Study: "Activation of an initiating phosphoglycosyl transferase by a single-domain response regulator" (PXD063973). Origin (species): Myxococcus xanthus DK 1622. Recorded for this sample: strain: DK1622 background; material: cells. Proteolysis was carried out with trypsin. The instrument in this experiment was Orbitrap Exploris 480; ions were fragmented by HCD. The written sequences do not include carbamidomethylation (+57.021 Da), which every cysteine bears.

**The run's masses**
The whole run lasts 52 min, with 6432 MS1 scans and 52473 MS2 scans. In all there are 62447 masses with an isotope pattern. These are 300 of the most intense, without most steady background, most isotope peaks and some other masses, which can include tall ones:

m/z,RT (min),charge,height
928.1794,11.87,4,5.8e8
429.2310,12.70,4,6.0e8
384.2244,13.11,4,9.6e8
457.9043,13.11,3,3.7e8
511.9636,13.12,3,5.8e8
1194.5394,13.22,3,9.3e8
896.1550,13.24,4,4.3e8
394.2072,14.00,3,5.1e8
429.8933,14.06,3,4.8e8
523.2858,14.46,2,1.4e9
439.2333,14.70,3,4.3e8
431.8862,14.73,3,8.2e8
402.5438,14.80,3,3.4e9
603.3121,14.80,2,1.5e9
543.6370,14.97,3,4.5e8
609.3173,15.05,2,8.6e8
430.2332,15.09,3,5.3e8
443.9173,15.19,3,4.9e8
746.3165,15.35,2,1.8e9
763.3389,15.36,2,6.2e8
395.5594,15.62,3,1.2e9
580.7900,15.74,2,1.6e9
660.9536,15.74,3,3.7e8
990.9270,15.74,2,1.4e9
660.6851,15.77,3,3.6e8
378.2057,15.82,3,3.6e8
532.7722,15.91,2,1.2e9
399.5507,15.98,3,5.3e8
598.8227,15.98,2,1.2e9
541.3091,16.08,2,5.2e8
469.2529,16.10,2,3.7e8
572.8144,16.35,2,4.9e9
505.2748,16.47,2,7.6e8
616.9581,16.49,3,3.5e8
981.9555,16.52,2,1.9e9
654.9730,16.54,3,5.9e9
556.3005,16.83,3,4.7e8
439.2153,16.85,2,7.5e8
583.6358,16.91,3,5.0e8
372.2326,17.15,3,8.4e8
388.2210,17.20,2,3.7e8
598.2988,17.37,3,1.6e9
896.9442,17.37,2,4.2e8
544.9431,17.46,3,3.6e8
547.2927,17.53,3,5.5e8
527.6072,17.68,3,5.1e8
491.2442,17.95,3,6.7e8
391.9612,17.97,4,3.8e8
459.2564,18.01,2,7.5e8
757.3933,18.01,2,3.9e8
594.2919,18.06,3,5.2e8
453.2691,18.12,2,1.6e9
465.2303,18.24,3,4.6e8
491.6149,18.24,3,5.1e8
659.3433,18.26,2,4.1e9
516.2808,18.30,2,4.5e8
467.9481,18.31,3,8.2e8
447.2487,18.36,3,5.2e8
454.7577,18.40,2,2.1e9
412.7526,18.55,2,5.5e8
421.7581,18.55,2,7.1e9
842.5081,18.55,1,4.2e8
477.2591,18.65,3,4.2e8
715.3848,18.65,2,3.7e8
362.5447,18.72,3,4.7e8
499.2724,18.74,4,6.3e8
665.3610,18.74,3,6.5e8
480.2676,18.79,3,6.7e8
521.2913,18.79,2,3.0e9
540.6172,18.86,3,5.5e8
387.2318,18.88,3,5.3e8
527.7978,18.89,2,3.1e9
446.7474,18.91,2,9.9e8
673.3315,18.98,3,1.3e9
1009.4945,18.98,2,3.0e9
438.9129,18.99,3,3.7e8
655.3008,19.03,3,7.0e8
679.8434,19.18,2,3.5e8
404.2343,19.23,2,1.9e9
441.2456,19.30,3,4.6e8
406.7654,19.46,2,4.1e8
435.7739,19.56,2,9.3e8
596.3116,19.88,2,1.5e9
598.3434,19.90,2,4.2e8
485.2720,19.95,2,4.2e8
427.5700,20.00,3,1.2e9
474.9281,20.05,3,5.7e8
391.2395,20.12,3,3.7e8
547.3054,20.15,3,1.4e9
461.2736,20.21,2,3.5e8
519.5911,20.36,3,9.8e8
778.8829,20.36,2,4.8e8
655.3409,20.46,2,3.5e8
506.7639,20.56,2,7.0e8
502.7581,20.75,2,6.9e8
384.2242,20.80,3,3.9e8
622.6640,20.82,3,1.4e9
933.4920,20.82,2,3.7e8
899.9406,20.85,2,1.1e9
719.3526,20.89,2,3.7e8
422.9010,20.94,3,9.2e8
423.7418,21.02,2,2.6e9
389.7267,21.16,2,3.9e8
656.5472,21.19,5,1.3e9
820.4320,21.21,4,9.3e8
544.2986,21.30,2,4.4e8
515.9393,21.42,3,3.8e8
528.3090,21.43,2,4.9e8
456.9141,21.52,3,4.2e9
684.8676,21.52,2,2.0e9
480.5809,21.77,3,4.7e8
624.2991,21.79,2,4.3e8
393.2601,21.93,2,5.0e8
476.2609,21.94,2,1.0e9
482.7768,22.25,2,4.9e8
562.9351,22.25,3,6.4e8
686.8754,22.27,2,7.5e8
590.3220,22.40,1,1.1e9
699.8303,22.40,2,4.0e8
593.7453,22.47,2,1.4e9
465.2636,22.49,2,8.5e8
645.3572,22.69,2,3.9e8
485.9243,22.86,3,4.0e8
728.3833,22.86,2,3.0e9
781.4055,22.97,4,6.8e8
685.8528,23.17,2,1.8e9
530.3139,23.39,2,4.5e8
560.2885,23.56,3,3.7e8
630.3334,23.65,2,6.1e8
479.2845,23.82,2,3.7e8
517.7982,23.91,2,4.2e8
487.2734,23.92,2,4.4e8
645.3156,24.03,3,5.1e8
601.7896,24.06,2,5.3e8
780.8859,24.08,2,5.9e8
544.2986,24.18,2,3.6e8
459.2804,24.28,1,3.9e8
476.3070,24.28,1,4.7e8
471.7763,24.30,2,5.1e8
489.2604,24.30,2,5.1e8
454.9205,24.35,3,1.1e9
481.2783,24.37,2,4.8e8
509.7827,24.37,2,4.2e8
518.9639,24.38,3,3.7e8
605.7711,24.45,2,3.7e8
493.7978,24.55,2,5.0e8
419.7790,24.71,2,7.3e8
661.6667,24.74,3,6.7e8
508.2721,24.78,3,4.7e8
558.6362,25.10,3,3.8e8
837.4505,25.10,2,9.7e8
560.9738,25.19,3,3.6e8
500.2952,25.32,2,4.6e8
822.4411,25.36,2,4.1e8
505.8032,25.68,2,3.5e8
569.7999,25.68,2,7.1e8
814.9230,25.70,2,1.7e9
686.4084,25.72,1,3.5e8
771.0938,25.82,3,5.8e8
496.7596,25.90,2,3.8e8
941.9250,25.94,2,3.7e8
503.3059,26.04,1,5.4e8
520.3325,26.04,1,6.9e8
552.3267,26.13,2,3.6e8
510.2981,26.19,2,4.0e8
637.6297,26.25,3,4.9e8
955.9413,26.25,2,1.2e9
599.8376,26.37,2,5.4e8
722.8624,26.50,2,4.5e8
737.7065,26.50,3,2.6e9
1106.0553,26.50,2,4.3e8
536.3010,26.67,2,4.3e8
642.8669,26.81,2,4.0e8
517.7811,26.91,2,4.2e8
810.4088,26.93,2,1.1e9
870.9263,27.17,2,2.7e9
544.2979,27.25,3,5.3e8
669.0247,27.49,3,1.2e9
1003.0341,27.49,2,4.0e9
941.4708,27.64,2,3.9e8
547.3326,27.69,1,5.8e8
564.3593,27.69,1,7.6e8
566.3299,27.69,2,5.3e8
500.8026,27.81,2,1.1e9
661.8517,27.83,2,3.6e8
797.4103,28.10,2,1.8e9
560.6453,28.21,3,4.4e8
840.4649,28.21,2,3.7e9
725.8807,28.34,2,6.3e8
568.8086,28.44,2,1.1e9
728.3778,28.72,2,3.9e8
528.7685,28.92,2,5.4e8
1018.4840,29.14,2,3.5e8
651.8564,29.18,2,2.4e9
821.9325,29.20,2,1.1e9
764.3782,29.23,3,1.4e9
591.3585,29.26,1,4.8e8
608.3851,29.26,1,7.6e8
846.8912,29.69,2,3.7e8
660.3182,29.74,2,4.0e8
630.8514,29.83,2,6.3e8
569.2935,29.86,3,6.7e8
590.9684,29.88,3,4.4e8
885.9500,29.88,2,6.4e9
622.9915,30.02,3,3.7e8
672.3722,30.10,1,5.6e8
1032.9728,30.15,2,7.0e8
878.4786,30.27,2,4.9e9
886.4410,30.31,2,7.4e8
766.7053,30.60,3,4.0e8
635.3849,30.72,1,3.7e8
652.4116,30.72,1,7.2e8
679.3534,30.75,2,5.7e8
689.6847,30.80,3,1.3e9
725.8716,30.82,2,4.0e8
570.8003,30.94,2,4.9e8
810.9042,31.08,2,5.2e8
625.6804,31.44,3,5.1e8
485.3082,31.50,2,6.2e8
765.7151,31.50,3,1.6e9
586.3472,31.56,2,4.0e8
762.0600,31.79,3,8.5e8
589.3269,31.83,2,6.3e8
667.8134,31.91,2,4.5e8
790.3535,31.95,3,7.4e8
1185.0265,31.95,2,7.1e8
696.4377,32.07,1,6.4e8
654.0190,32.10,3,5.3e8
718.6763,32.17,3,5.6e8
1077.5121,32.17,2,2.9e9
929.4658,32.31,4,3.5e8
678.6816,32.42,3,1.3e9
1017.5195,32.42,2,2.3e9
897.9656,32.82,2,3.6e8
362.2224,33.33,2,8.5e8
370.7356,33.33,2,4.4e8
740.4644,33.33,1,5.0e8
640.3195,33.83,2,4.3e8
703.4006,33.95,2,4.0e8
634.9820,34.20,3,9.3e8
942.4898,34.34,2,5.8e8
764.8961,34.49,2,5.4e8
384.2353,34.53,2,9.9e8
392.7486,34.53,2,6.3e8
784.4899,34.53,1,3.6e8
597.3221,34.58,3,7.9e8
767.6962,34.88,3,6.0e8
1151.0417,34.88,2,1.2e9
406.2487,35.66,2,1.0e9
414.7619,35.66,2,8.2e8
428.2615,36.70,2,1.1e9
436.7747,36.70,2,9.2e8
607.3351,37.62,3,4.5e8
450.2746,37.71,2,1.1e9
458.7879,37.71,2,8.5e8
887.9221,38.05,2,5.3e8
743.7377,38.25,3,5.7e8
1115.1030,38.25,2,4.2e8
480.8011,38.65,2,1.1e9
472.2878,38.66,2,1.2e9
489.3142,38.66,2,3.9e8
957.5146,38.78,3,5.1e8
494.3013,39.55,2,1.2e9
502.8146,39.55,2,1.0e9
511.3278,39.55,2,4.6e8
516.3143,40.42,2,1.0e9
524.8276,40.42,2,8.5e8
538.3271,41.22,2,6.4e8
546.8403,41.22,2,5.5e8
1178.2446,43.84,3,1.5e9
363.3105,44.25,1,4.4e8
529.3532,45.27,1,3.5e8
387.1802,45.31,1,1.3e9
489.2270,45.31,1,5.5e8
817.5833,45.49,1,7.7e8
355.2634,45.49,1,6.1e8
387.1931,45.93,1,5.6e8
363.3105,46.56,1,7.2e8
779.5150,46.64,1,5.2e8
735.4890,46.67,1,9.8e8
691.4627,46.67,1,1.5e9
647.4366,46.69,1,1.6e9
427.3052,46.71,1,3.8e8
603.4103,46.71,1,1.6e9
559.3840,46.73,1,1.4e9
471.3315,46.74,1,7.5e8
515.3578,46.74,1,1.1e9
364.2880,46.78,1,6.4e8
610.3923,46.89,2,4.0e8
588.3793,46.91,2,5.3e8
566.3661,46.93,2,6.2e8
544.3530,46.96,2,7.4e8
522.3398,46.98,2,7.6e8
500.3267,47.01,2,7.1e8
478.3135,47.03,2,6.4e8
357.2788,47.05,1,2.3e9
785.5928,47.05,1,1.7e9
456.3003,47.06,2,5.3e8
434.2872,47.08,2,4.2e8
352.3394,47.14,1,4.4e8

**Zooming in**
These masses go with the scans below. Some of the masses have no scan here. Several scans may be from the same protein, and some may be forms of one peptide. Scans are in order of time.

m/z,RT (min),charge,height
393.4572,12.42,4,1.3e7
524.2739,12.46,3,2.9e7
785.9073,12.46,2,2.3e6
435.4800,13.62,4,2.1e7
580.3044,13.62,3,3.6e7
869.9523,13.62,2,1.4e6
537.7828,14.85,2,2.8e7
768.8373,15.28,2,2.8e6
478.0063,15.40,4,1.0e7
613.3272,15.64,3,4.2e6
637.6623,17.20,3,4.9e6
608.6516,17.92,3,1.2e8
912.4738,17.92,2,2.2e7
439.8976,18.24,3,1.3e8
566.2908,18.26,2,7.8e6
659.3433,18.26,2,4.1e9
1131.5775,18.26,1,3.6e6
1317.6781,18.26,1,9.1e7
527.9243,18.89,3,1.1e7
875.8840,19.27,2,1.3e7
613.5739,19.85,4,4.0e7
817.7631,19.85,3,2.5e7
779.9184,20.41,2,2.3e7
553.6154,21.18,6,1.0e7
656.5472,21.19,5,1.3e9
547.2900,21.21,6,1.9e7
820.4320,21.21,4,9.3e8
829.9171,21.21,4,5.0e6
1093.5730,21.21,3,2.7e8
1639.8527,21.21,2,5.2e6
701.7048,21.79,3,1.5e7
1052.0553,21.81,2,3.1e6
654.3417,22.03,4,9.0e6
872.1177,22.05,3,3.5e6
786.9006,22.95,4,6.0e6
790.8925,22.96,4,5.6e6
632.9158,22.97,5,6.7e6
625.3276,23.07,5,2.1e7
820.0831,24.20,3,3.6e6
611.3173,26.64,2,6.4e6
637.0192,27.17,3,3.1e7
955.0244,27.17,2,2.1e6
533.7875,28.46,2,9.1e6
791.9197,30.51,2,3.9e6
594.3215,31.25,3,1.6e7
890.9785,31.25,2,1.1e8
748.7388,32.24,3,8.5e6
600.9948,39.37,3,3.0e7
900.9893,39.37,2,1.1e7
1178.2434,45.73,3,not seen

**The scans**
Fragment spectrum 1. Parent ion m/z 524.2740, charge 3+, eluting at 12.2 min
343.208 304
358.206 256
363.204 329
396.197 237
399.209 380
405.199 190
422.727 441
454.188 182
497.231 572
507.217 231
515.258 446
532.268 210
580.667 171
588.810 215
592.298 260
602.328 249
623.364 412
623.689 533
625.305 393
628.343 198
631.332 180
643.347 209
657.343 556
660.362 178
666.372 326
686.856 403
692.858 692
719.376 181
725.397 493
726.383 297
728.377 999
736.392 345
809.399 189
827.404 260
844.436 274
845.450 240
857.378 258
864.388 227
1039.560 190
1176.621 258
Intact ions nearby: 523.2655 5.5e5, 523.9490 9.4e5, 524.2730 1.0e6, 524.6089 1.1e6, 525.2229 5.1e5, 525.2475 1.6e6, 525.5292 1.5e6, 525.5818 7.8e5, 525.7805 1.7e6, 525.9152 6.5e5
Hits:
  RGQGPETTIVHHAAP (almost certain)
Peaks accounted for:
ion	m/z
b4	399.209
b8-18(2+)	405.199
y5	532.268
b11(2+)	588.810
b6	625.305
y6	631.332
b12(2+)	657.343
b13(2+)	692.858
b14-18(2+)	719.376
b14(2+)	728.377
b8-18	809.399
b8	827.404
y8	845.450
b10	1039.560
b11	1176.621

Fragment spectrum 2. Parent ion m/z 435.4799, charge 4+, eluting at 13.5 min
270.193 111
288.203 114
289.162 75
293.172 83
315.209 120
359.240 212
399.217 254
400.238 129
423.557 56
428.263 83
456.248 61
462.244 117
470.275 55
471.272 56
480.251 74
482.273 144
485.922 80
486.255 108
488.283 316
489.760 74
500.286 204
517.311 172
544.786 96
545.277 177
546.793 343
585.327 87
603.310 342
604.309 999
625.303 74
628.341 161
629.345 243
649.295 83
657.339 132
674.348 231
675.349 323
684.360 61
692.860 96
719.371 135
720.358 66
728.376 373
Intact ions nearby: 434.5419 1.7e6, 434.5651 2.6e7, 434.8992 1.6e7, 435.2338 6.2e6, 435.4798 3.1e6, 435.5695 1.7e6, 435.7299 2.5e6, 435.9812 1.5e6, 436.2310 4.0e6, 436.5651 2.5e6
Hits: no peptide assigned

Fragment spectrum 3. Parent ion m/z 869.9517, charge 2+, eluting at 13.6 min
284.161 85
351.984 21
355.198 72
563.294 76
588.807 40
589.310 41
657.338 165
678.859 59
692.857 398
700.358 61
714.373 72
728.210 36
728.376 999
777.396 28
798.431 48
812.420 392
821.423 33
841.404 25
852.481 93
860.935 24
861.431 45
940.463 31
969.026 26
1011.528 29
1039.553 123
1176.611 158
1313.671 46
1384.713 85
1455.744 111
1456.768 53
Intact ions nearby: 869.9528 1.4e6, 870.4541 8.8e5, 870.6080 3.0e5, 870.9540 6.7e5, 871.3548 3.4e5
Relative to scan 1, this peptide measures about 168.09 Da heavier. Shared peaks include that scan's b10, b11, b11(2+), b12(2+), b13(2+) and b14(2+). Moved by the same mass: scan 1's y5 to 700.358 (y7 here).
Hits:
  RGQGPETTIVHHAAPAP (highly likely)
Peaks accounted for:
ion	m/z
y3	284.161
y4	355.198
y6	563.294
b11(2+)	588.807
b11(2+) M+1	589.310
b12(2+)	657.338
b13(2+)	692.857
y7	700.358
b14(2+)	728.376
b16(2+)	812.420
precursor-17(2+)	861.431
b10	1039.553
b11	1176.611
b12	1313.671
b13	1384.713
b14	1455.744

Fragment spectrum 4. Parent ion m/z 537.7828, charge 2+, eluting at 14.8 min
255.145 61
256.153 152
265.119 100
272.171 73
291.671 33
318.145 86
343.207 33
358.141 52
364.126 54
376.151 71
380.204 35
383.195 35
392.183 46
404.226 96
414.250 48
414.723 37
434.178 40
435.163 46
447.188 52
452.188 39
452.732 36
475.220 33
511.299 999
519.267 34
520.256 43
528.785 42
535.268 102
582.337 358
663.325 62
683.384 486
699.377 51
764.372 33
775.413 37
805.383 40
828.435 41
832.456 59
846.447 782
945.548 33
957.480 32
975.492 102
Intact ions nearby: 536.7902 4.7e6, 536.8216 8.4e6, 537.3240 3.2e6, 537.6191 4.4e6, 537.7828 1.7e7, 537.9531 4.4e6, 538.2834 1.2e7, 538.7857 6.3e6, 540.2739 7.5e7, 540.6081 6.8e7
Hits:
  VEYTAPAAPR (almost certain)
Peaks accounted for:
ion	m/z
y2-17	255.145
y5(2+)	256.153
int YT	265.119
y2	272.171
y6(2+)	291.671
y3	343.207
b3	392.183
y4	414.250
y8-18(2+)	414.723
b4-18	475.220
y5	511.299
y6	582.337
y7	683.384
y8-18	828.435
y8	846.447
y9-18	957.480
y9	975.492

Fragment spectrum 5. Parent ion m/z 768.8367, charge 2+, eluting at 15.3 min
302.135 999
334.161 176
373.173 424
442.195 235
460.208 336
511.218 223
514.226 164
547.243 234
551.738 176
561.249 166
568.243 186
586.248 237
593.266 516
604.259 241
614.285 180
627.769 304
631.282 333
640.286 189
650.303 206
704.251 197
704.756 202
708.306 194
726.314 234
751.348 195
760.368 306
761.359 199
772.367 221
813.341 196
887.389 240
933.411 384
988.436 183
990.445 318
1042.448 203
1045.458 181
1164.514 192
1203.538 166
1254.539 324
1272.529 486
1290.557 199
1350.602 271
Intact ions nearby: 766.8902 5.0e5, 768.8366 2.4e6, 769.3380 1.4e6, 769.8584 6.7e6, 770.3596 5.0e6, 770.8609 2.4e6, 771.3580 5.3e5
Hits:
  TEAASSGPADTGGTSLD (almost certain)
Peaks accounted for:
ion	m/z
b3	302.135
y3	334.161
b4	373.173
b5-18	442.195
b5	460.208
b6	547.243
b7-18	586.248
b7	604.259
y7	650.303
b9	772.367
b10	887.389
y10	933.411
b11	988.436
y11	990.445
b12	1045.458
y13	1164.514
b14	1203.538
b15-18	1272.529
b15	1290.557

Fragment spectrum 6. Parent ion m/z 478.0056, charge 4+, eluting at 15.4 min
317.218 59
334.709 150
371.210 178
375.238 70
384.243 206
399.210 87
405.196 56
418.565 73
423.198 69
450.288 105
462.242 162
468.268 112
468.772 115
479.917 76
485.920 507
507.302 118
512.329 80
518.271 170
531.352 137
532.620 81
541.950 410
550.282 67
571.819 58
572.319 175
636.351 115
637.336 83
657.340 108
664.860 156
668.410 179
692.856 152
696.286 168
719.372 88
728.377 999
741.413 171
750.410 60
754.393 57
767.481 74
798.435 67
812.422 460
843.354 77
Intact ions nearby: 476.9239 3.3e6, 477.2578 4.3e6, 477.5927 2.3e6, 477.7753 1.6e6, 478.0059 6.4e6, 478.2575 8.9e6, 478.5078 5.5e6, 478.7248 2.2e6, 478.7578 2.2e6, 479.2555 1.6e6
Hits: no peptide assigned

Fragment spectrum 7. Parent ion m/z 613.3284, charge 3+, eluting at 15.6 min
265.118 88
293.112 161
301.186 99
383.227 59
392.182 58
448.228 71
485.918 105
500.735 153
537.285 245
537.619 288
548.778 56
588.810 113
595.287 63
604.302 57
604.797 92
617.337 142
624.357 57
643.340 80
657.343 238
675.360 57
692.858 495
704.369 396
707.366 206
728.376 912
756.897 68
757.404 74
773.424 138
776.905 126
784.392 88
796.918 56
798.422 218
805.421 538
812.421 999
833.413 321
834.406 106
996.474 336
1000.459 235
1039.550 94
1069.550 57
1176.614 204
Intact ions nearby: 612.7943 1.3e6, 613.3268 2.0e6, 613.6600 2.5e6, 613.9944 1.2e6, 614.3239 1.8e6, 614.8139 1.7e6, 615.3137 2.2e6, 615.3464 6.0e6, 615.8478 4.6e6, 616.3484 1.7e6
Relative to scan 3, this peptide measures about 99.07 Da heavier. The peaks in common include that scan's b10, b11, b11(2+), b12(2+), b13(2+), b14(2+) and b16(2+). Moved by the same mass: scan 3's y3 to 383.227 (y4 here).
Hits:
  RGQGPETTIVHHAAPAPV (highly likely)
Peaks accounted for:
ion	m/z
y4	383.227
b11(2+)	588.810
b12(2+)	657.343
b13(2+)	692.858
b14(2+)	728.376
b15(2+)	776.905
b16(2+)	812.421
b10	1039.550
b11	1176.614

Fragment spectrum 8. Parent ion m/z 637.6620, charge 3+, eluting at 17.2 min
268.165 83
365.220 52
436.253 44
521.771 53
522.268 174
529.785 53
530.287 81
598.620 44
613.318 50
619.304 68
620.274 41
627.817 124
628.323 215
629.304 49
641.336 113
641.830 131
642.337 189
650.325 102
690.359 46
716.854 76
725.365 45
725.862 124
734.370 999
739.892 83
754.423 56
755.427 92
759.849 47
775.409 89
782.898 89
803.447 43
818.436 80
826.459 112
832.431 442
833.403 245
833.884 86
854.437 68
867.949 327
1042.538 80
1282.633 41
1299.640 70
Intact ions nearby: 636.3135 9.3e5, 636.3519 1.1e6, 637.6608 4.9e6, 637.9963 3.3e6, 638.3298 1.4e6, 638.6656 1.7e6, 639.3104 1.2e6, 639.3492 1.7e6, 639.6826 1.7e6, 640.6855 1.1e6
Hits:
  GQGPETTIVHHAAPAPVAAS (highly likely)
Peaks accounted for:
ion	m/z
int APV	268.165
int PAPV	365.220
int PAPVA	436.253
b13(2+)	650.325
b15-18(2+)	725.365
b15-17(2+)	725.862
b15(2+)	734.370
b16(2+)	782.898
b17(2+)	832.431
y18-18(2+)	854.437
b18(2+)	867.949
b13	1299.640

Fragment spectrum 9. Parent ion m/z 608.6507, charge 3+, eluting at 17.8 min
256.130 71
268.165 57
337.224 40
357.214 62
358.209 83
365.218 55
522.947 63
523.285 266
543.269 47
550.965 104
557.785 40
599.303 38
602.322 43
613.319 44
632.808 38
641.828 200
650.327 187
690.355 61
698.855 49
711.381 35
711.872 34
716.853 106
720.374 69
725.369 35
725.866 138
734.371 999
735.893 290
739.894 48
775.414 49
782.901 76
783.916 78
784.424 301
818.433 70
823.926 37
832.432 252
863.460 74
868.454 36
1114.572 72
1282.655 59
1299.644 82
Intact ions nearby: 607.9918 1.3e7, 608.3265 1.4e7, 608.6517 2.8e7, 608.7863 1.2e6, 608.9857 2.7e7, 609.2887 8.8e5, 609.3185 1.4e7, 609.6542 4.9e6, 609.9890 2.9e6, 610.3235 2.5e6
Relative to scan 8, the neutral mass is about 87.03 Da lighter. Shared peaks include that scan's b13, b13(2+), b15(2+), b16(2+) and b17(2+).
Hits:
  GQGPETTIVHHAAPAPVAA (highly likely)
Peaks accounted for:
ion	m/z
int APV	268.165
y4	357.214
int PAPV	365.218
b13(2+)	650.327
b14(2+)	698.855
b15-18(2+)	725.369
b15-17(2+)	725.866
b15(2+)	734.371
b16(2+)	782.901
b17-17(2+)	823.926
b17(2+)	832.432
b13	1299.644

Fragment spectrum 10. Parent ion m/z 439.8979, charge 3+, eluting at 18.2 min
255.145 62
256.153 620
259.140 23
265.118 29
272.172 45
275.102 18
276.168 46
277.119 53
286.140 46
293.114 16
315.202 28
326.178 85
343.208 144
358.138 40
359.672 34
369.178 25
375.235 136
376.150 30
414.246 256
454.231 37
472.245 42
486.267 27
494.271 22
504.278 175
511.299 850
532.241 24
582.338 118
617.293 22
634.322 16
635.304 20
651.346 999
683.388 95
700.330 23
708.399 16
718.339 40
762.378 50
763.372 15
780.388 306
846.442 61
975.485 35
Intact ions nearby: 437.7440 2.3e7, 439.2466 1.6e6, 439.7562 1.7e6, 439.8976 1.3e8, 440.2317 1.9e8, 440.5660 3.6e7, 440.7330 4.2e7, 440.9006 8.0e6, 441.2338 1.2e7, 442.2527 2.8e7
Compared with scan 4, the neutral mass is about 243.12 Da heavier. Recurring here: that scan's y2, y3, y4, y5, y5(2+), y6, y7 and y8. Shifted by that mass: scan 4's b3 to 635.304 (b6 here).
Hits:
  SVGVEYTAPAAPR (almost certain)
Peaks accounted for:
ion	m/z
y2-17	255.145
y5(2+)	256.153
int YT	265.118
y2	272.172
int EY-18	275.102
int GVE	286.140
int EY	293.114
y3-17	326.178
y3	343.208
y4	414.246
b5-18	454.231
b5	472.245
y5-17	494.271
y5	511.299
y6	582.338
b6-18	617.293
b6	635.304
y7	683.388
b7-18	718.339
y8	846.442
b10	975.485

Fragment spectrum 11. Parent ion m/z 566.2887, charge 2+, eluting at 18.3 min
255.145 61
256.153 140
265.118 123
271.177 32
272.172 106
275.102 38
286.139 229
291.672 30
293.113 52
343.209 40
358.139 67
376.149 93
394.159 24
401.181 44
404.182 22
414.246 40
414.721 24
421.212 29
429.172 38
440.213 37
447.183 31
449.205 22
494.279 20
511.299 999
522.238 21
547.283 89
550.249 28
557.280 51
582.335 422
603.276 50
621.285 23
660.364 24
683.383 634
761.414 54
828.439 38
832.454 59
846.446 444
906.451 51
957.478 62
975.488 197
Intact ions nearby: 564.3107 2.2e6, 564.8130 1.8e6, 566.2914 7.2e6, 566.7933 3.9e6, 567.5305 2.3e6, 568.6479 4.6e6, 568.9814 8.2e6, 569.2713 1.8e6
Compared with scan 4, the neutral mass is about 57.01 Da heavier. The peaks in common include that scan's y4, y5, y5(2+), y6, y6(2+), y7, y8 and y9. Moved by the same mass: scan 4's b3 to 449.205 (b4 here).
Hits:
  GVEYTAPAAPR (highly likely)
Peaks accounted for:
ion	m/z
y2-17	255.145
y5(2+)	256.153
int YT	265.118
y2	272.172
int EY-18	275.102
b3	286.139
y6(2+)	291.672
int EY	293.113
y3	343.209
int EYT-18	376.149
int EYT	394.159
y4	414.246
y8-18(2+)	414.721
b4	449.205
y5	511.299
b5	550.249
y6	582.335
b6-18	603.276
b6	621.285
y7	683.383
y8-18	828.439
y8	846.446
y9	975.488

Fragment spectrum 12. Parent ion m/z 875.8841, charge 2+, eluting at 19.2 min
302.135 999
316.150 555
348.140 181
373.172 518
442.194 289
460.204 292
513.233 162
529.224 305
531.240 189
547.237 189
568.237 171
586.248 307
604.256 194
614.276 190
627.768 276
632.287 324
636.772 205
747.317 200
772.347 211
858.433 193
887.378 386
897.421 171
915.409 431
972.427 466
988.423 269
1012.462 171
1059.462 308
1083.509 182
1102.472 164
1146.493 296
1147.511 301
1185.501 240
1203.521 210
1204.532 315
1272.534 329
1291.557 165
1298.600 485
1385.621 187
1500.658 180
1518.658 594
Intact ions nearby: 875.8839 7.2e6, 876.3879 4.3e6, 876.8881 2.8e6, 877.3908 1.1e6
Against scan 5, this peptide measures about 214.09 Da heavier. Recurring here: scan 5's b3, b4, b5, b6, b7, b10, b11 and b14. Shifted by that mass: that scan's y10 to 1147.511 (y12 here), y11 to 1204.532 (y13 here).
Hits:
  TEAASSGPADTGGTSLDVD (almost certain)
Peaks accounted for:
ion	m/z
b3	302.135
int SLD	316.150
y3	348.140
b4	373.172
b5-18	442.194
b5	460.204
b6-18	529.224
b6	547.237
b7-18	586.248
b7	604.256
b9	772.347
b10	887.378
b11	988.423
b13	1102.472
y12	1147.511
b14-18	1185.501
b14	1203.521
y13	1204.532
b15-18	1272.534
y14	1291.557
b16-18	1385.621
b17-18	1500.658
b17	1518.658

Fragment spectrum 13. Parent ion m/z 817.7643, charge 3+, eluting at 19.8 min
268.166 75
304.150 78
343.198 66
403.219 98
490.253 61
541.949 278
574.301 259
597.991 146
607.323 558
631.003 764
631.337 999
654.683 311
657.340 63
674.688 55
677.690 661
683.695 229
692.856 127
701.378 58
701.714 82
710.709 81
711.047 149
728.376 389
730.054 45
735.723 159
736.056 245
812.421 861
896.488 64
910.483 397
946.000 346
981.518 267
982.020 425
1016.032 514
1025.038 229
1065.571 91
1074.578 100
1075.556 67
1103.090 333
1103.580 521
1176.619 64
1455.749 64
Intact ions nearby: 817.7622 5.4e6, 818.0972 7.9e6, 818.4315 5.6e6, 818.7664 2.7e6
Compared with scan 7, the neutral mass is about 613.31 Da heavier. Recurring here: scan 7's b11, b12(2+), b13(2+), b14(2+) and b16(2+).
Hits:
  RGQGPETTIVHHAAPAPVAASVGVE (highly likely)
Peaks accounted for:
ion	m/z
int APV	268.166
y3	304.150
int SVGV	343.198
y4	403.219
y5	490.253
b12(2+)	657.340
b13(2+)	692.856
b14(2+)	728.376
b16(2+)	812.421
b18(2+)	910.483
b19(2+)	946.000
b20(2+)	981.518
b20(2+) M+1	982.020
b21-18(2+)	1016.032
b21(2+)	1025.038
b22-18(2+)	1065.571
b22(2+)	1074.578
b23(2+)	1103.090
b11	1176.619
b14	1455.749

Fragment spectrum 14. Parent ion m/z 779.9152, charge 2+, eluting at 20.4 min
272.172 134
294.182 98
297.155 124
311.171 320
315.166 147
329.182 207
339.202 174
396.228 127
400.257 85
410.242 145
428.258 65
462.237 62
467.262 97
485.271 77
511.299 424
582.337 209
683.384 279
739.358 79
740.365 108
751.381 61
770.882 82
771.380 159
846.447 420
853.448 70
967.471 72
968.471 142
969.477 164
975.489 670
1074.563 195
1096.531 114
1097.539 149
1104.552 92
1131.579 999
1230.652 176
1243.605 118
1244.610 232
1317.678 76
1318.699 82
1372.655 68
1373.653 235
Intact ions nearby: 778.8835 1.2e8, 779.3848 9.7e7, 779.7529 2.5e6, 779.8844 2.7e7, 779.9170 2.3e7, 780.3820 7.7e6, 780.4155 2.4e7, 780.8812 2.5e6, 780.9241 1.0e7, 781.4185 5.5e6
Against scan 10, the neutral mass is about 241.14 Da heavier. Recurring here: scan 10's y2, y5, y6, y7 and y8.
Hits:
  VAASVGVEYTAPAAPR (almost certain)
Peaks accounted for:
ion	m/z
y2	272.172
b4-18	311.171
int ASVG	315.166
b4	329.182
b5-18	410.242
b6-18	467.262
b6	485.271
y5	511.299
y6	582.337
y7	683.384
y8	846.447
y9	975.489
y10	1074.563
y11	1131.579
y12	1230.652
y13	1317.678

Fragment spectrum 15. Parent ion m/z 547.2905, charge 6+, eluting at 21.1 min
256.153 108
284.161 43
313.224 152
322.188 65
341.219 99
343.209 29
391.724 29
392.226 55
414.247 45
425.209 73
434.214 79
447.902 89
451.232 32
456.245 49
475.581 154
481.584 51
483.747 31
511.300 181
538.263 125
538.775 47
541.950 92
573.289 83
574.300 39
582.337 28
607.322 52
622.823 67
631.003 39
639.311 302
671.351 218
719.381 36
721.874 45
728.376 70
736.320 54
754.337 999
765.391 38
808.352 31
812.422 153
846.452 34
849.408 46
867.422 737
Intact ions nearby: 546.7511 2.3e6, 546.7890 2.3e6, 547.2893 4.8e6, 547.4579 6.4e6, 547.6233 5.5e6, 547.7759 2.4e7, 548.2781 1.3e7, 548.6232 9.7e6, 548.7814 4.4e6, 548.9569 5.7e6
Against scan 14, the neutral mass is about 1719.88 Da heavier. The peaks in common include that scan's y5, y6 and y8.
Hits:
  RGQGPETTIVHHAAPAPVAASVGVEYTAPAAPR (highly likely)
Peaks accounted for:
ion	m/z
y5(2+)	256.153
y3	343.209
y4	414.247
y5	511.300
b16(3+)	541.950
b17(3+)	574.300
y6	582.337
b18(3+)	607.322
b19(3+)	631.003
y15-17(2+)	721.874
b14(2+)	728.376
b16(2+)	812.422
y8	846.452

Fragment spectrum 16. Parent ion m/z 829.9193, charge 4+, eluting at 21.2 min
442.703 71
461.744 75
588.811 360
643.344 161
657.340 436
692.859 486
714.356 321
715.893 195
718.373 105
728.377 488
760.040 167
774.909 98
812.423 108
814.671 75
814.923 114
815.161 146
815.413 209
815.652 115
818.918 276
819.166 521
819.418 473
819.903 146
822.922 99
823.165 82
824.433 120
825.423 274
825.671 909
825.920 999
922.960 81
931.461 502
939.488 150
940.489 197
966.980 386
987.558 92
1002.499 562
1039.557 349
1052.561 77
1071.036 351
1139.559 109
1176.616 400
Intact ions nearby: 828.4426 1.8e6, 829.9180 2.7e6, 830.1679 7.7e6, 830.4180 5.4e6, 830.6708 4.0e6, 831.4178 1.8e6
Hits:
  RGQGPETTIVHHAAPAPVAASVGVEYTAPAAPR with a potassium ion in place of a proton (+37.956 Da) (unlocalised) (about even)
Peaks accounted for:
ion	m/z
b9-18(2+)	461.744
b11(2+)	588.811
b12(2+)	657.340
b13(2+)	692.859
y22(3+)	714.356
b14(2+)	728.377
y23(3+)	760.040
b16(2+)	812.423
precursor-18(4+)	825.423
precursor-17(4+)	825.671
precursor-17(4+) M+1	825.920
y19-17(2+)	922.960
y19(2+)	931.461
b9	940.489
y20(2+)	966.980
y21(2+)	1002.499
b10	1039.557
y22(2+)	1071.036
y23(2+)	1139.559
b11	1176.616

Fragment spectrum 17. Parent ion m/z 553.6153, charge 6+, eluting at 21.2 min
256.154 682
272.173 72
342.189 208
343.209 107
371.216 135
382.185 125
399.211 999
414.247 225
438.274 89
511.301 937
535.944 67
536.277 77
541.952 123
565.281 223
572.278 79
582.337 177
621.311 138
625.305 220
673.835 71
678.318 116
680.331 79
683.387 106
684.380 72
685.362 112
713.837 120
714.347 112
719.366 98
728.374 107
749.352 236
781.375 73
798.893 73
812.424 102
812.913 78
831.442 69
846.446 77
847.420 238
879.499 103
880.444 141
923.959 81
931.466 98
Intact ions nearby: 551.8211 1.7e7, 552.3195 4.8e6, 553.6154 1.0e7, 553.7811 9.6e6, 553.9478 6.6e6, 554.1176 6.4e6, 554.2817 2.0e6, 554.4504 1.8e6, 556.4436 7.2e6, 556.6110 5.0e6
Compared with scan 15, the neutral mass is about 37.95 Da heavier. Shared peaks include that scan's b16(2+), b16(3+), y3, y4, y5, y5(2+), y6 and y8.
Hits:
  RGQGPETTIVHHAAPAPVAASVGVEYTAPAAPR plus a potassium ion in place of a proton (+37.956 Da), site not determined (highly likely)
Peaks accounted for:
ion	m/z
y5(2+)	256.154
y2	272.173
b3	342.189
y3	343.209
a4	371.216
b4-17	382.185
b4	399.211
y4	414.247
y5	511.301
b16(3+)	541.952
y6	582.337
b6	625.305
y13(2+)	678.318
y7	683.387
y14(2+)	713.837
b14-18(2+)	719.366
b14(2+)	728.374
y15(2+)	749.352
y16(2+)	798.893
b16(2+)	812.424
y8	846.446
y17(2+)	847.420
y19(2+)	931.466

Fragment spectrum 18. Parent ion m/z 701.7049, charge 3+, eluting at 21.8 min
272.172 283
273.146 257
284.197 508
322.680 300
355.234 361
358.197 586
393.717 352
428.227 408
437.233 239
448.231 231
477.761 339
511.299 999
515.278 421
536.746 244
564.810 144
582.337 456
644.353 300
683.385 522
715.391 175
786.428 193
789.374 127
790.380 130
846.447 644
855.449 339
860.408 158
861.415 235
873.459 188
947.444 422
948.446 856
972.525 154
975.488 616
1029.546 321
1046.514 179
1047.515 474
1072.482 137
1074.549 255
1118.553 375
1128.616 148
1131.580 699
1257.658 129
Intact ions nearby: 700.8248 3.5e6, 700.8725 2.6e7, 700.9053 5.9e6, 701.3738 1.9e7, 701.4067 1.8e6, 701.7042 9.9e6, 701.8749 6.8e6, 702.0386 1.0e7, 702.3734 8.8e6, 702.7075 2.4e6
Relative to scan 14, this peptide measures about 544.28 Da heavier. Recurring here: scan 14's y2, y5, y6, y7, y8, y9, y10 and y11. Shifted by that mass: that scan's b4 to 873.459 (b10 here), b6 to 1029.546 (b12 here).
Hits:
  HAAPAPVAASVGVEYTAPAAPR (almost certain)
Peaks accounted for:
ion	m/z
y2	272.172
b6(2+)	273.146
b7(2+)	322.680
b8(2+)	358.197
b9(2+)	393.717
b10-18(2+)	428.227
b10(2+)	437.233
b5	448.231
b11-18(2+)	477.761
y5	511.299
b12(2+)	515.278
b13(2+)	564.810
y6	582.337
b7	644.353
y7	683.385
b8	715.391
b9	786.428
y8	846.447
b10-18	855.449
b10	873.459
b11	972.525
y9	975.488
b12	1029.546
y10	1074.549
b13	1128.616
y11	1131.580
b14	1257.658

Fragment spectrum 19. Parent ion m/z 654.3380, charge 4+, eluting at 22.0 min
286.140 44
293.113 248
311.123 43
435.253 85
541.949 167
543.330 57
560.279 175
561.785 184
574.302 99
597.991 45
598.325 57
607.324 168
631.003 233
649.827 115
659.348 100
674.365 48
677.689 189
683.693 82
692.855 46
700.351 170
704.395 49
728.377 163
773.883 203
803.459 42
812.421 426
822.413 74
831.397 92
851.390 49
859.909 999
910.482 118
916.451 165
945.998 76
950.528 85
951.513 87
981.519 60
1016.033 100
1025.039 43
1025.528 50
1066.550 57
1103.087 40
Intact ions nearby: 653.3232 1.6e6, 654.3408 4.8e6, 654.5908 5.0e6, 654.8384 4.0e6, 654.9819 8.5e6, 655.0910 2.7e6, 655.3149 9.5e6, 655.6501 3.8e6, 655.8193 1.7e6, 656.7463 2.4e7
Against scan 13, the neutral mass is about 163.05 Da heavier. Recurring here: that scan's b13(2+), b14(2+), b16(2+), b18(2+), b19(2+), b20(2+), b21(2+) and b23(2+).
Hits:
  RGQGPETTIVHHAAPAPVAASVGVEY (highly likely)
Peaks accounted for:
ion	m/z
int GVE	286.140
y2-18	293.113
y2	311.123
b16(3+)	541.949
b17(3+)	574.302
b18(3+)	607.324
b19(3+)	631.003
b21(3+)	683.693
b13(2+)	692.855
b14(2+)	728.377
b16(2+)	812.421
b18(2+)	910.482
b19(2+)	945.998
b20(2+)	981.519
b21-18(2+)	1016.033
b21(2+)	1025.039
b23(2+)	1103.087

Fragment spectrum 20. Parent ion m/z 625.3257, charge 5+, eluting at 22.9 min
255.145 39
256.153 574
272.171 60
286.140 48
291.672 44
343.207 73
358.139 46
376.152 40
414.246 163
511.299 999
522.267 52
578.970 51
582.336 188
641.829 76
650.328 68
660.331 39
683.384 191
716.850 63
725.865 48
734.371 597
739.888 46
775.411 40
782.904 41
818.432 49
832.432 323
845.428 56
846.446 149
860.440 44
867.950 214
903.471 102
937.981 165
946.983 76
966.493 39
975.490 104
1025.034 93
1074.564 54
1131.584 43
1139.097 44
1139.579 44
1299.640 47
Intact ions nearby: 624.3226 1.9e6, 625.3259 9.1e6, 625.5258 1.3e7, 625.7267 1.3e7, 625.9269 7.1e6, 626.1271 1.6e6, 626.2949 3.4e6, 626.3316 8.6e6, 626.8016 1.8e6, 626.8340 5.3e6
Compared with scan 15, the neutral mass is about 156.11 Da lighter. Recurring here: that scan's y3, y4, y5, y5(2+), y6 and y8. Moved by the same mass, divided by the ion's charge: scan 15's b14(2+) to 650.328 (b13(2+) here), b16(2+) to 734.371 (b15(2+) here), b17(3+) to 522.267 (b16(3+) here), b19(3+) to 578.970 (b18(3+) here).
Hits:
  GQGPETTIVHHAAPAPVAASVGVEYTAPAAPR (almost certain)
Peaks accounted for:
ion	m/z
y2-17	255.145
y5(2+)	256.153
y2	272.171
int GVE	286.140
y6(2+)	291.672
y3	343.207
y4	414.246
y5	511.299
b16(3+)	522.267
b18(3+)	578.970
y6	582.336
b13(2+)	650.328
y7	683.384
b15-17(2+)	725.865
b15(2+)	734.371
b16(2+)	782.904
b17(2+)	832.432
y8	846.446
b18(2+)	867.950
b19(2+)	903.471
b20-18(2+)	937.981
b20(2+)	946.983
y9	975.490
b22(2+)	1025.034
y10	1074.564
y11	1131.584
b13	1299.640

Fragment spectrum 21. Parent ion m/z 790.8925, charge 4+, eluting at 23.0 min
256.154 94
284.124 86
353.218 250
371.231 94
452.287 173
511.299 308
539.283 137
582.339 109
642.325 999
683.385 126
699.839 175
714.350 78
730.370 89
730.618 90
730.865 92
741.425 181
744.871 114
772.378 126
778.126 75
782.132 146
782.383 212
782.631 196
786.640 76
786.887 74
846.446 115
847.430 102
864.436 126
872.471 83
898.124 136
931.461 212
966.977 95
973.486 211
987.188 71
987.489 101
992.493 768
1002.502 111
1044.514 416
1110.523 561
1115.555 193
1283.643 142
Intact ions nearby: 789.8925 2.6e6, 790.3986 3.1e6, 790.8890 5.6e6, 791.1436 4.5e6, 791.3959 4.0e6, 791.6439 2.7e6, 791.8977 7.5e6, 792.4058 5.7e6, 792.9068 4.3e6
Hits:
  GQGPETTIVHHAAPAPVAASVGVEYTAPAAPR with a calcium ion in place of two protons (+37.947 Da) (unlocalised) (about even)
Peaks accounted for:
ion	m/z
y5(2+)	256.154
int GPE	284.124
y5	511.299
y6	582.339
y7	683.385
y22(3+)	714.350
y29(4+)	730.370
y29(4+) M+1	730.618
y29(4+) M+2	730.865
b24(3+)	772.378
precursor-17(4+)	786.640
precursor-17(4+) M+1	786.887
y8	846.446
y17(2+)	847.430
y26(3+)	864.436
y27(3+)	898.124
y19(2+)	931.461
y20(2+)	966.977
y29(3+)	973.486
y30(3+)	992.493
y21(2+)	1002.502

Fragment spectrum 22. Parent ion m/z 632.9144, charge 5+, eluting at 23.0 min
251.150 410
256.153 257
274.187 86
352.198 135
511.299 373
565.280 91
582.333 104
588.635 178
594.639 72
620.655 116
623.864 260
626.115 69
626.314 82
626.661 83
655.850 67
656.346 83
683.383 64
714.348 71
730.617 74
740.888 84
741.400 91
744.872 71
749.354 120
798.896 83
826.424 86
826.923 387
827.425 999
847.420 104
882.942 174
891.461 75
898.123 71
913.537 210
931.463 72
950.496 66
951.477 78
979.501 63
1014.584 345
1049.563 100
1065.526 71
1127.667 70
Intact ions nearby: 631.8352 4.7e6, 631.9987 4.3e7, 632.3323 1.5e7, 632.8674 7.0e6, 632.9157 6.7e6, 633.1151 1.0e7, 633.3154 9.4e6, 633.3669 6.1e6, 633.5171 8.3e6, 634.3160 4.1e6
Hits:
  GQGPETTIVHHAAPAPVAASVGVEYTAPAAPR + a calcium ion in place of two protons (+37.947 Da) (site open) (about even)
Peaks accounted for:
ion	m/z
y5(2+)	256.153
y5	511.299
y6	582.333
y7	683.383
y22(3+)	714.348
y15(2+)	749.354
y16(2+)	798.896
y17(2+)	847.420
y18(2+)	882.942
y27(3+)	898.123
y19(2+)	931.463

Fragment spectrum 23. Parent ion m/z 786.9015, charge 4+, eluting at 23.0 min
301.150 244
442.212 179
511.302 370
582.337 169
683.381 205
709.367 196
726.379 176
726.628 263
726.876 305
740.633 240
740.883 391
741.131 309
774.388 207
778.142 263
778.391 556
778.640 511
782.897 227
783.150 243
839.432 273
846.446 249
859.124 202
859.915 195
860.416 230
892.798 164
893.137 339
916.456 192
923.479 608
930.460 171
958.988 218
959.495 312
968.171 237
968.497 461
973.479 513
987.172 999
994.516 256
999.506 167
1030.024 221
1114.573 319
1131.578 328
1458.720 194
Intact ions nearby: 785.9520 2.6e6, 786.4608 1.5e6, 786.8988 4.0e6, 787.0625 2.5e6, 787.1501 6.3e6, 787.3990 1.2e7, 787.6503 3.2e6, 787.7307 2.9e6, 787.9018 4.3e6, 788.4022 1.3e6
Hits:
  GQGPETTIVHHAAPAPVAASVGVEYTAPAAPR and a sodium ion in place of a proton (+21.982 Da), position not fixed by the fragments (about even)
Peaks accounted for:
ion	m/z
y5	511.302
y6	582.337
y7	683.381
y29(4+)	726.379
y29(4+) M+1	726.628
y29(4+) M+2	726.876
y30(4+)	740.633
y30(4+) M+1	740.883
y30(4+) M+2	741.131
b16-17(2+)	774.388
b16(2+)	782.897
y17(2+)	839.432
y8	846.446
y26(3+)	859.124
y27(3+)	892.798
y27(3+) M+1	893.137
y19(2+)	923.479
y20(2+)	958.988
y20(2+) M+1	959.495
y29(3+)	968.171
y29(3+) M+1	968.497
y30(3+)	987.172
y21(2+)	994.516
y23(2+)	1131.578

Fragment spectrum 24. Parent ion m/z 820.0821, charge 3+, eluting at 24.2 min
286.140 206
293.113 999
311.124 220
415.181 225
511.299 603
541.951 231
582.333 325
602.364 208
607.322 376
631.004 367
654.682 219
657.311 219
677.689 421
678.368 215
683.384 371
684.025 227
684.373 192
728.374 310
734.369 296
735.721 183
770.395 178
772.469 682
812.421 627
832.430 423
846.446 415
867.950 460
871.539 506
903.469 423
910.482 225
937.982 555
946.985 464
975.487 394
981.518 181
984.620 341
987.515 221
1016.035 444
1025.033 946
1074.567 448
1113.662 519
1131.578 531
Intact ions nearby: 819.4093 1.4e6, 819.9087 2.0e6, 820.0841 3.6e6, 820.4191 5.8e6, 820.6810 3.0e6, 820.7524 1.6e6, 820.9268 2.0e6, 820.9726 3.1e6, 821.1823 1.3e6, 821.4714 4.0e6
Against scan 19, this peptide measures about 156.10 Da lighter. Shared peaks include that scan's y2. Shifted by that mass, divided by the ion's charge: scan 19's b16(2+) to 734.369 (b15(2+) here), b18(2+) to 832.430 (b17(2+) here), b19(2+) to 867.950 (b18(2+) here), b20(2+) to 903.469 (b19(2+) here), b21(2+) to 946.985 (b20(2+) here).
Hits:
  GQGPETTIVHHAAPAPVAASVGVEY (highly likely)
Peaks accounted for:
ion	m/z
int GVE	286.140
y2-18	293.113
y2	311.124
b15(2+)	734.369
b17(2+)	832.430
b18(2+)	867.950
b19(2+)	903.469
b20-18(2+)	937.982
b20(2+)	946.985
b21-18(2+)	987.515
b22-18(2+)	1016.035
b22(2+)	1025.033
b23(2+)	1074.567

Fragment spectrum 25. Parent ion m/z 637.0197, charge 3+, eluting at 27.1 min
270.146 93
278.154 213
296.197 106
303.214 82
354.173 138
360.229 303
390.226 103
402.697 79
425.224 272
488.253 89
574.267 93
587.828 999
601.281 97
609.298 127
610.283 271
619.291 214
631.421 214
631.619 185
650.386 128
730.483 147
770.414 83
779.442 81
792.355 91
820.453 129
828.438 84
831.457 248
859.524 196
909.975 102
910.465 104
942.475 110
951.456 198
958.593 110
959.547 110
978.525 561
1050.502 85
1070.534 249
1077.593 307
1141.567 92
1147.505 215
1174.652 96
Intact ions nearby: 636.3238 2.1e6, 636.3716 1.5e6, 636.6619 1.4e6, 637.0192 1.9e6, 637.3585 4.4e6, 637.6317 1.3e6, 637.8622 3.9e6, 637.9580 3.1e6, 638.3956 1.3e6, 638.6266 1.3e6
Hits:
  TPAPDQPPFVEVGSIVKK (highly likely)
Peaks accounted for:
ion	m/z
b3	270.146
b6	610.283
y12(2+)	650.386
y7	730.483
y15(2+)	820.453
y8	859.524
b9	951.456
y9	958.593
Probable second peptide in the scan: VPVFNTVAEAVK/2 at m/z 637.37, with b3 296.197, y8 831.457, y9 978.525, y10 1077.593, y11 1174.652

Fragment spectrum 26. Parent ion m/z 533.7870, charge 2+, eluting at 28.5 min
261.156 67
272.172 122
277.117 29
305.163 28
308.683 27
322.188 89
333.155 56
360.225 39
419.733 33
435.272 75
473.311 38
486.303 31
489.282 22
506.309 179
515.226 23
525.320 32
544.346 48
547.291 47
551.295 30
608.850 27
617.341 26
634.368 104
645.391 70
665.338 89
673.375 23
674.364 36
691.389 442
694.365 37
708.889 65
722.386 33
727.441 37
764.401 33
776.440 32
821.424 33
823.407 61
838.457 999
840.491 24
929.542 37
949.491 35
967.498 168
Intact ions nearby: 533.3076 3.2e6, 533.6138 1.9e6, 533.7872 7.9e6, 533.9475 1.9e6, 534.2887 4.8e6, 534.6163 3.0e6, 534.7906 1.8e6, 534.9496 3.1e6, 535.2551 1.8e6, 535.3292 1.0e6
Hits:
  VEFGQALFR (almost certain)
Peaks accounted for:
ion	m/z
int EF	277.117
y2-17	305.163
y2	322.188
int FGQ	333.155
y7(2+)	419.733
y3	435.272
y4-17	489.282
y4	506.309
y5-17	617.341
y5	634.368
y6-17	674.364
y6	691.389
y7-17	821.424
y7	838.457
y8-18	949.491
y8	967.498

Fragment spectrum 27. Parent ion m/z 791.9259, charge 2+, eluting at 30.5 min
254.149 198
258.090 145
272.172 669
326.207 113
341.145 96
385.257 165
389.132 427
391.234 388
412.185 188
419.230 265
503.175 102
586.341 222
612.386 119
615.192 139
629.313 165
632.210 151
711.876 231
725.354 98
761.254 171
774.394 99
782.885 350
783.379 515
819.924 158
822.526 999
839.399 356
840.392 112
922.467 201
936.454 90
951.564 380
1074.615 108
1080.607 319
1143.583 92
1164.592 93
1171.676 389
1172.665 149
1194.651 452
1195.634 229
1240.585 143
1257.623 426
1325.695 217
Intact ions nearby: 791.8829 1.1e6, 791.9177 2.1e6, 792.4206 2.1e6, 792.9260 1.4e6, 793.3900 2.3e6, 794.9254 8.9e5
Hits:
  APDQPPFVEVGSIVK (about even)
Peaks accounted for:
ion	m/z
b4	412.185
y11(2+)	586.341
y10	1074.615
y11	1171.676

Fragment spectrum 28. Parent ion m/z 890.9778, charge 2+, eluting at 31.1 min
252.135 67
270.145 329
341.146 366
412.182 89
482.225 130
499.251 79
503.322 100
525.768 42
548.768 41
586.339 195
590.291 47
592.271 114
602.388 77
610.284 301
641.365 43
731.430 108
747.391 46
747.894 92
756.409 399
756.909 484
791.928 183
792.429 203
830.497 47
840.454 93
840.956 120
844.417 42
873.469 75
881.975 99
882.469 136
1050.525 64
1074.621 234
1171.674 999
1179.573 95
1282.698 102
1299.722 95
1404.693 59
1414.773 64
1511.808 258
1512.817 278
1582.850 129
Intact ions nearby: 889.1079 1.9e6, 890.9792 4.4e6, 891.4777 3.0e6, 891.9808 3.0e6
Compared with scan 25, the neutral mass is about 128.10 Da lighter. Shared peaks include scan 25's b3 and b6. Shifted by that mass, divided by the ion's charge: that scan's y7 to 602.388 (y6 here), y8 to 731.430 (y7 here), y9 to 830.497 (y8 here), y12(2+) to 586.339 (y11(2+) here), y15(2+) to 756.409 (y14(2+) here).
Hits:
  TPAPDQPPFVEVGSIVK (almost certain)
Peaks accounted for:
ion	m/z
b3-18	252.135
b3	270.145
int PDQ	341.146
int APDQ	412.182
b5	482.225
y5	503.322
y11(2+)	586.339
b6-18	592.271
y6	602.388
b6	610.284
y12-18(2+)	641.365
y7	731.430
y14-17(2+)	747.894
y14(2+)	756.409
y14(2+) M+1	756.909
y15(2+)	791.928
y15(2+) M+1	792.429
y8	830.497
y16(2+)	840.454
y16(2+) M+1	840.956
precursor-18(2+)	881.975
precursor-17(2+)	882.469
b10	1050.525
y10	1074.621
y11	1171.674
b11	1179.573
y12-17	1282.698
y12	1299.722
b14-18	1404.693
y14	1511.808
y14 M+1	1512.817
y15	1582.850

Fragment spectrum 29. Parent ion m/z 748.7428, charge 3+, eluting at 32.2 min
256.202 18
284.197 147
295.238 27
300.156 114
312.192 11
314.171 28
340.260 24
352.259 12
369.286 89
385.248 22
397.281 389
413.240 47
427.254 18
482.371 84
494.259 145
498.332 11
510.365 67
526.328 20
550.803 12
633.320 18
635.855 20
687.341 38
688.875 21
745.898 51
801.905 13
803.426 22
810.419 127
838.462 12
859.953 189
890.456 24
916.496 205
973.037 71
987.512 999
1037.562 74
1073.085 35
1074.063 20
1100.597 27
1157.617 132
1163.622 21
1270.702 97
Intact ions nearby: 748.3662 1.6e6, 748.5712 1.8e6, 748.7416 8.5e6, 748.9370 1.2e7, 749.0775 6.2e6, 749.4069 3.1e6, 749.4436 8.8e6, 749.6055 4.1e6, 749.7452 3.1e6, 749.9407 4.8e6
Hits:
  VAEILVENGRPVEFGQALFR (almost certain)
Peaks accounted for:
ion	m/z
b3	300.156
int AEI	314.171
a4	385.248
b4	413.240
int AEIL	427.254
a5	498.332
b5	526.328
y12(2+)	688.875
y13(2+)	745.898
y14-17(2+)	801.905
y14(2+)	810.419
y7	838.462
y15(2+)	859.953
y16(2+)	916.496
y17(2+)	973.037
y18(2+)	1037.562
y19(2+)	1073.085
y10	1163.622
Probable second peptide in the scan: IIIGIPSGITEVER/2 at m/z 748.94, with b3 340.260, b4 397.281, b5 510.365, y5 633.320, y7 803.426, y8 890.456, y9 987.512, y10 1100.597, y11 1157.617, y12 1270.702

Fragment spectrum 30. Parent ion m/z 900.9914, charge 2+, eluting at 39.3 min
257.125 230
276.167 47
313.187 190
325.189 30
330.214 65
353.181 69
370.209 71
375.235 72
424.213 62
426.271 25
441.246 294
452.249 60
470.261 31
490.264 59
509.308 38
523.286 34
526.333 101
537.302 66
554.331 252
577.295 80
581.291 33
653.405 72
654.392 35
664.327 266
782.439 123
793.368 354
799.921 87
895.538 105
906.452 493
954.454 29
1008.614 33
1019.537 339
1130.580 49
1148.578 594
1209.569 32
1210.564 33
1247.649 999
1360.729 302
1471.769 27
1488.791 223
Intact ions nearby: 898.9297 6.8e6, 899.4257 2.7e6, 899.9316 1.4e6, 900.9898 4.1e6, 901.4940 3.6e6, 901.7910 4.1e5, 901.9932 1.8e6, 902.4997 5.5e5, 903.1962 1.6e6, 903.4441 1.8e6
Hits:
  ALQQIVEILESSDVTR (almost certain)
Peaks accounted for:
ion	m/z
int QQ	257.125
y2	276.167
b3	313.187
int LQQ	370.209
y3	375.235
b4	441.246
int QIVE	470.261
y4	490.264
a5	526.333
b5-17	537.302
b5	554.331
y5	577.295
b6	653.405
y6	664.327
b7	782.439
y7	793.368
y14-18(2+)	799.921
y8	906.452
b9	1008.614
y9	1019.537
y10-18	1130.580
y10	1148.578
y11	1247.649
y12	1360.729
y13-17	1471.769
y13	1488.791

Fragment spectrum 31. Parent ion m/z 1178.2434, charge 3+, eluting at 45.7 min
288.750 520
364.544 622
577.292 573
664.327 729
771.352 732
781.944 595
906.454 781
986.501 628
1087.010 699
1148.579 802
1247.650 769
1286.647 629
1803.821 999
Relative to scan 30, this peptide measures about 1731.74 Da heavier. The peaks in common include that scan's y5, y6, y8, y10 and y11.
Hits:
  TEAASSGPADTGGTSLDVDALQQIVEILESSDVTR (about even)
Peaks accounted for:
ion	m/z
y5	577.292
y6	664.327
y8	906.454
y10	1148.579
y11	1247.650

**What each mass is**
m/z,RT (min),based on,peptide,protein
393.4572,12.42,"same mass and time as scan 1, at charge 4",RGQGPETTIVHHAAP,accB
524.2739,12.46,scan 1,RGQGPETTIVHHAAP,accB
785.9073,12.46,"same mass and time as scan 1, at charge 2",RGQGPETTIVHHAAP,accB
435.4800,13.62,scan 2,unlabelled,-
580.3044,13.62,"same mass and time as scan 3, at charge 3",RGQGPETTIVHHAAPAP,accB
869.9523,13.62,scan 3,RGQGPETTIVHHAAPAP,accB
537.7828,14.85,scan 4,VEYTAPAAPR,accB
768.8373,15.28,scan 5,TEAASSGPADTGGTSLD,accB
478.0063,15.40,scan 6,unlabelled,-
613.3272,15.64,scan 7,RGQGPETTIVHHAAPAPV,accB
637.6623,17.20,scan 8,GQGPETTIVHHAAPAPVAAS,accB
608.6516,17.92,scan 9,GQGPETTIVHHAAPAPVAA,accB
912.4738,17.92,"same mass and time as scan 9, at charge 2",GQGPETTIVHHAAPAPVAA,accB
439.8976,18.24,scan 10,SVGVEYTAPAAPR,accB
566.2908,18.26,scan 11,GVEYTAPAAPR,accB
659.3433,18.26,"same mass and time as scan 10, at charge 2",SVGVEYTAPAAPR,accB
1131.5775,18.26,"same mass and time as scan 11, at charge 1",GVEYTAPAAPR,accB
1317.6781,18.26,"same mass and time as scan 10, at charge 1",SVGVEYTAPAAPR,accB
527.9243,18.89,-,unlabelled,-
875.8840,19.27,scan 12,TEAASSGPADTGGTSLDVD,accB
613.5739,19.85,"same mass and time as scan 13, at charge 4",RGQGPETTIVHHAAPAPVAASVGVE,accB
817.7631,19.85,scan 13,RGQGPETTIVHHAAPAPVAASVGVE,accB
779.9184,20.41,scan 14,VAASVGVEYTAPAAPR,accB
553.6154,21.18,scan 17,RGQGPETTIVHHAAPAPVAASVGVEYTAPAAPR with a potassium ion in place of a proton (+37.956 Da); the site is not settled,accB
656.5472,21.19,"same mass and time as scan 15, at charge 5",RGQGPETTIVHHAAPAPVAASVGVEYTAPAAPR,accB
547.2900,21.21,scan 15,RGQGPETTIVHHAAPAPVAASVGVEYTAPAAPR,accB
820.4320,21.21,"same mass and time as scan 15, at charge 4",RGQGPETTIVHHAAPAPVAASVGVEYTAPAAPR,accB
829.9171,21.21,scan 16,"RGQGPETTIVHHAAPAPVAASVGVEYTAPAAPR, carrying a potassium ion in place of a proton (+37.956 Da) at an undetermined site (only a guess)","accB, if the peptide is right"
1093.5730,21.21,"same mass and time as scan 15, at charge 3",RGQGPETTIVHHAAPAPVAASVGVEYTAPAAPR,accB
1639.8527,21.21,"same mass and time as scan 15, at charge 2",RGQGPETTIVHHAAPAPVAASVGVEYTAPAAPR,accB
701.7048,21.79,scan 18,HAAPAPVAASVGVEYTAPAAPR,accB
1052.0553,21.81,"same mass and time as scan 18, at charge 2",HAAPAPVAASVGVEYTAPAAPR,accB
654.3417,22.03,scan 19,RGQGPETTIVHHAAPAPVAASVGVEY,accB
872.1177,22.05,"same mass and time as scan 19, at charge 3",RGQGPETTIVHHAAPAPVAASVGVEY,accB
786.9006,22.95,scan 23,GQGPETTIVHHAAPAPVAASVGVEYTAPAAPR + a sodium ion in place of a proton (+21.982 Da) (site open) (only a guess),"accB, if the peptide is right"
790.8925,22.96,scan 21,GQGPETTIVHHAAPAPVAASVGVEYTAPAAPR with a calcium ion in place of two protons (+37.947 Da) (unlocalised) (only a guess),"accB, if the peptide is right"
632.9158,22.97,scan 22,GQGPETTIVHHAAPAPVAASVGVEYTAPAAPR with a calcium ion in place of two protons (+37.947 Da) (unlocalised) (only a guess),"accB, if the peptide is right"
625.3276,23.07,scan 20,GQGPETTIVHHAAPAPVAASVGVEYTAPAAPR,accB
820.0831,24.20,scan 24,GQGPETTIVHHAAPAPVAASVGVEY,accB
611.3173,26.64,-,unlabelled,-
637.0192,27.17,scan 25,TPAPDQPPFVEVGSIVKK,accB
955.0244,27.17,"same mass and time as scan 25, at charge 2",TPAPDQPPFVEVGSIVKK,accB
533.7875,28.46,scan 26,VEFGQALFR,accB
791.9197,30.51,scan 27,APDQPPFVEVGSIVK (uncertain),"accB, if the peptide is right"
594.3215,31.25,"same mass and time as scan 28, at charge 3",TPAPDQPPFVEVGSIVK,accB
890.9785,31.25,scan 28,TPAPDQPPFVEVGSIVK,accB
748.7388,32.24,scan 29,VAEILVENGRPVEFGQALFR,accB
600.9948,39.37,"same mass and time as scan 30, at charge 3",ALQQIVEILESSDVTR,accB
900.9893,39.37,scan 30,ALQQIVEILESSDVTR,accB
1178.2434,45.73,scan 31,TEAASSGPADTGGTSLDVDALQQIVEILESSDVTR (uncertain),"accB, if the peptide is right"

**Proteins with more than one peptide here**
- Scans 1, 3, 4, 5, 7, 8, 9, 10, 11, 12, 13, 14, 15, 17, 18, 19, 20, 24, 25, 26, 28, 29 and 30: 22 peptides of Biotin carboxyl carrier protein of acetyl-CoA carboxylase (accB, Q1D0B8). These scans cover residues 16-50, 64-96, 135-152 and 176-195 of its 199 residues. Scans 16, 21, 22, 23, 27 and 31 may belong here too.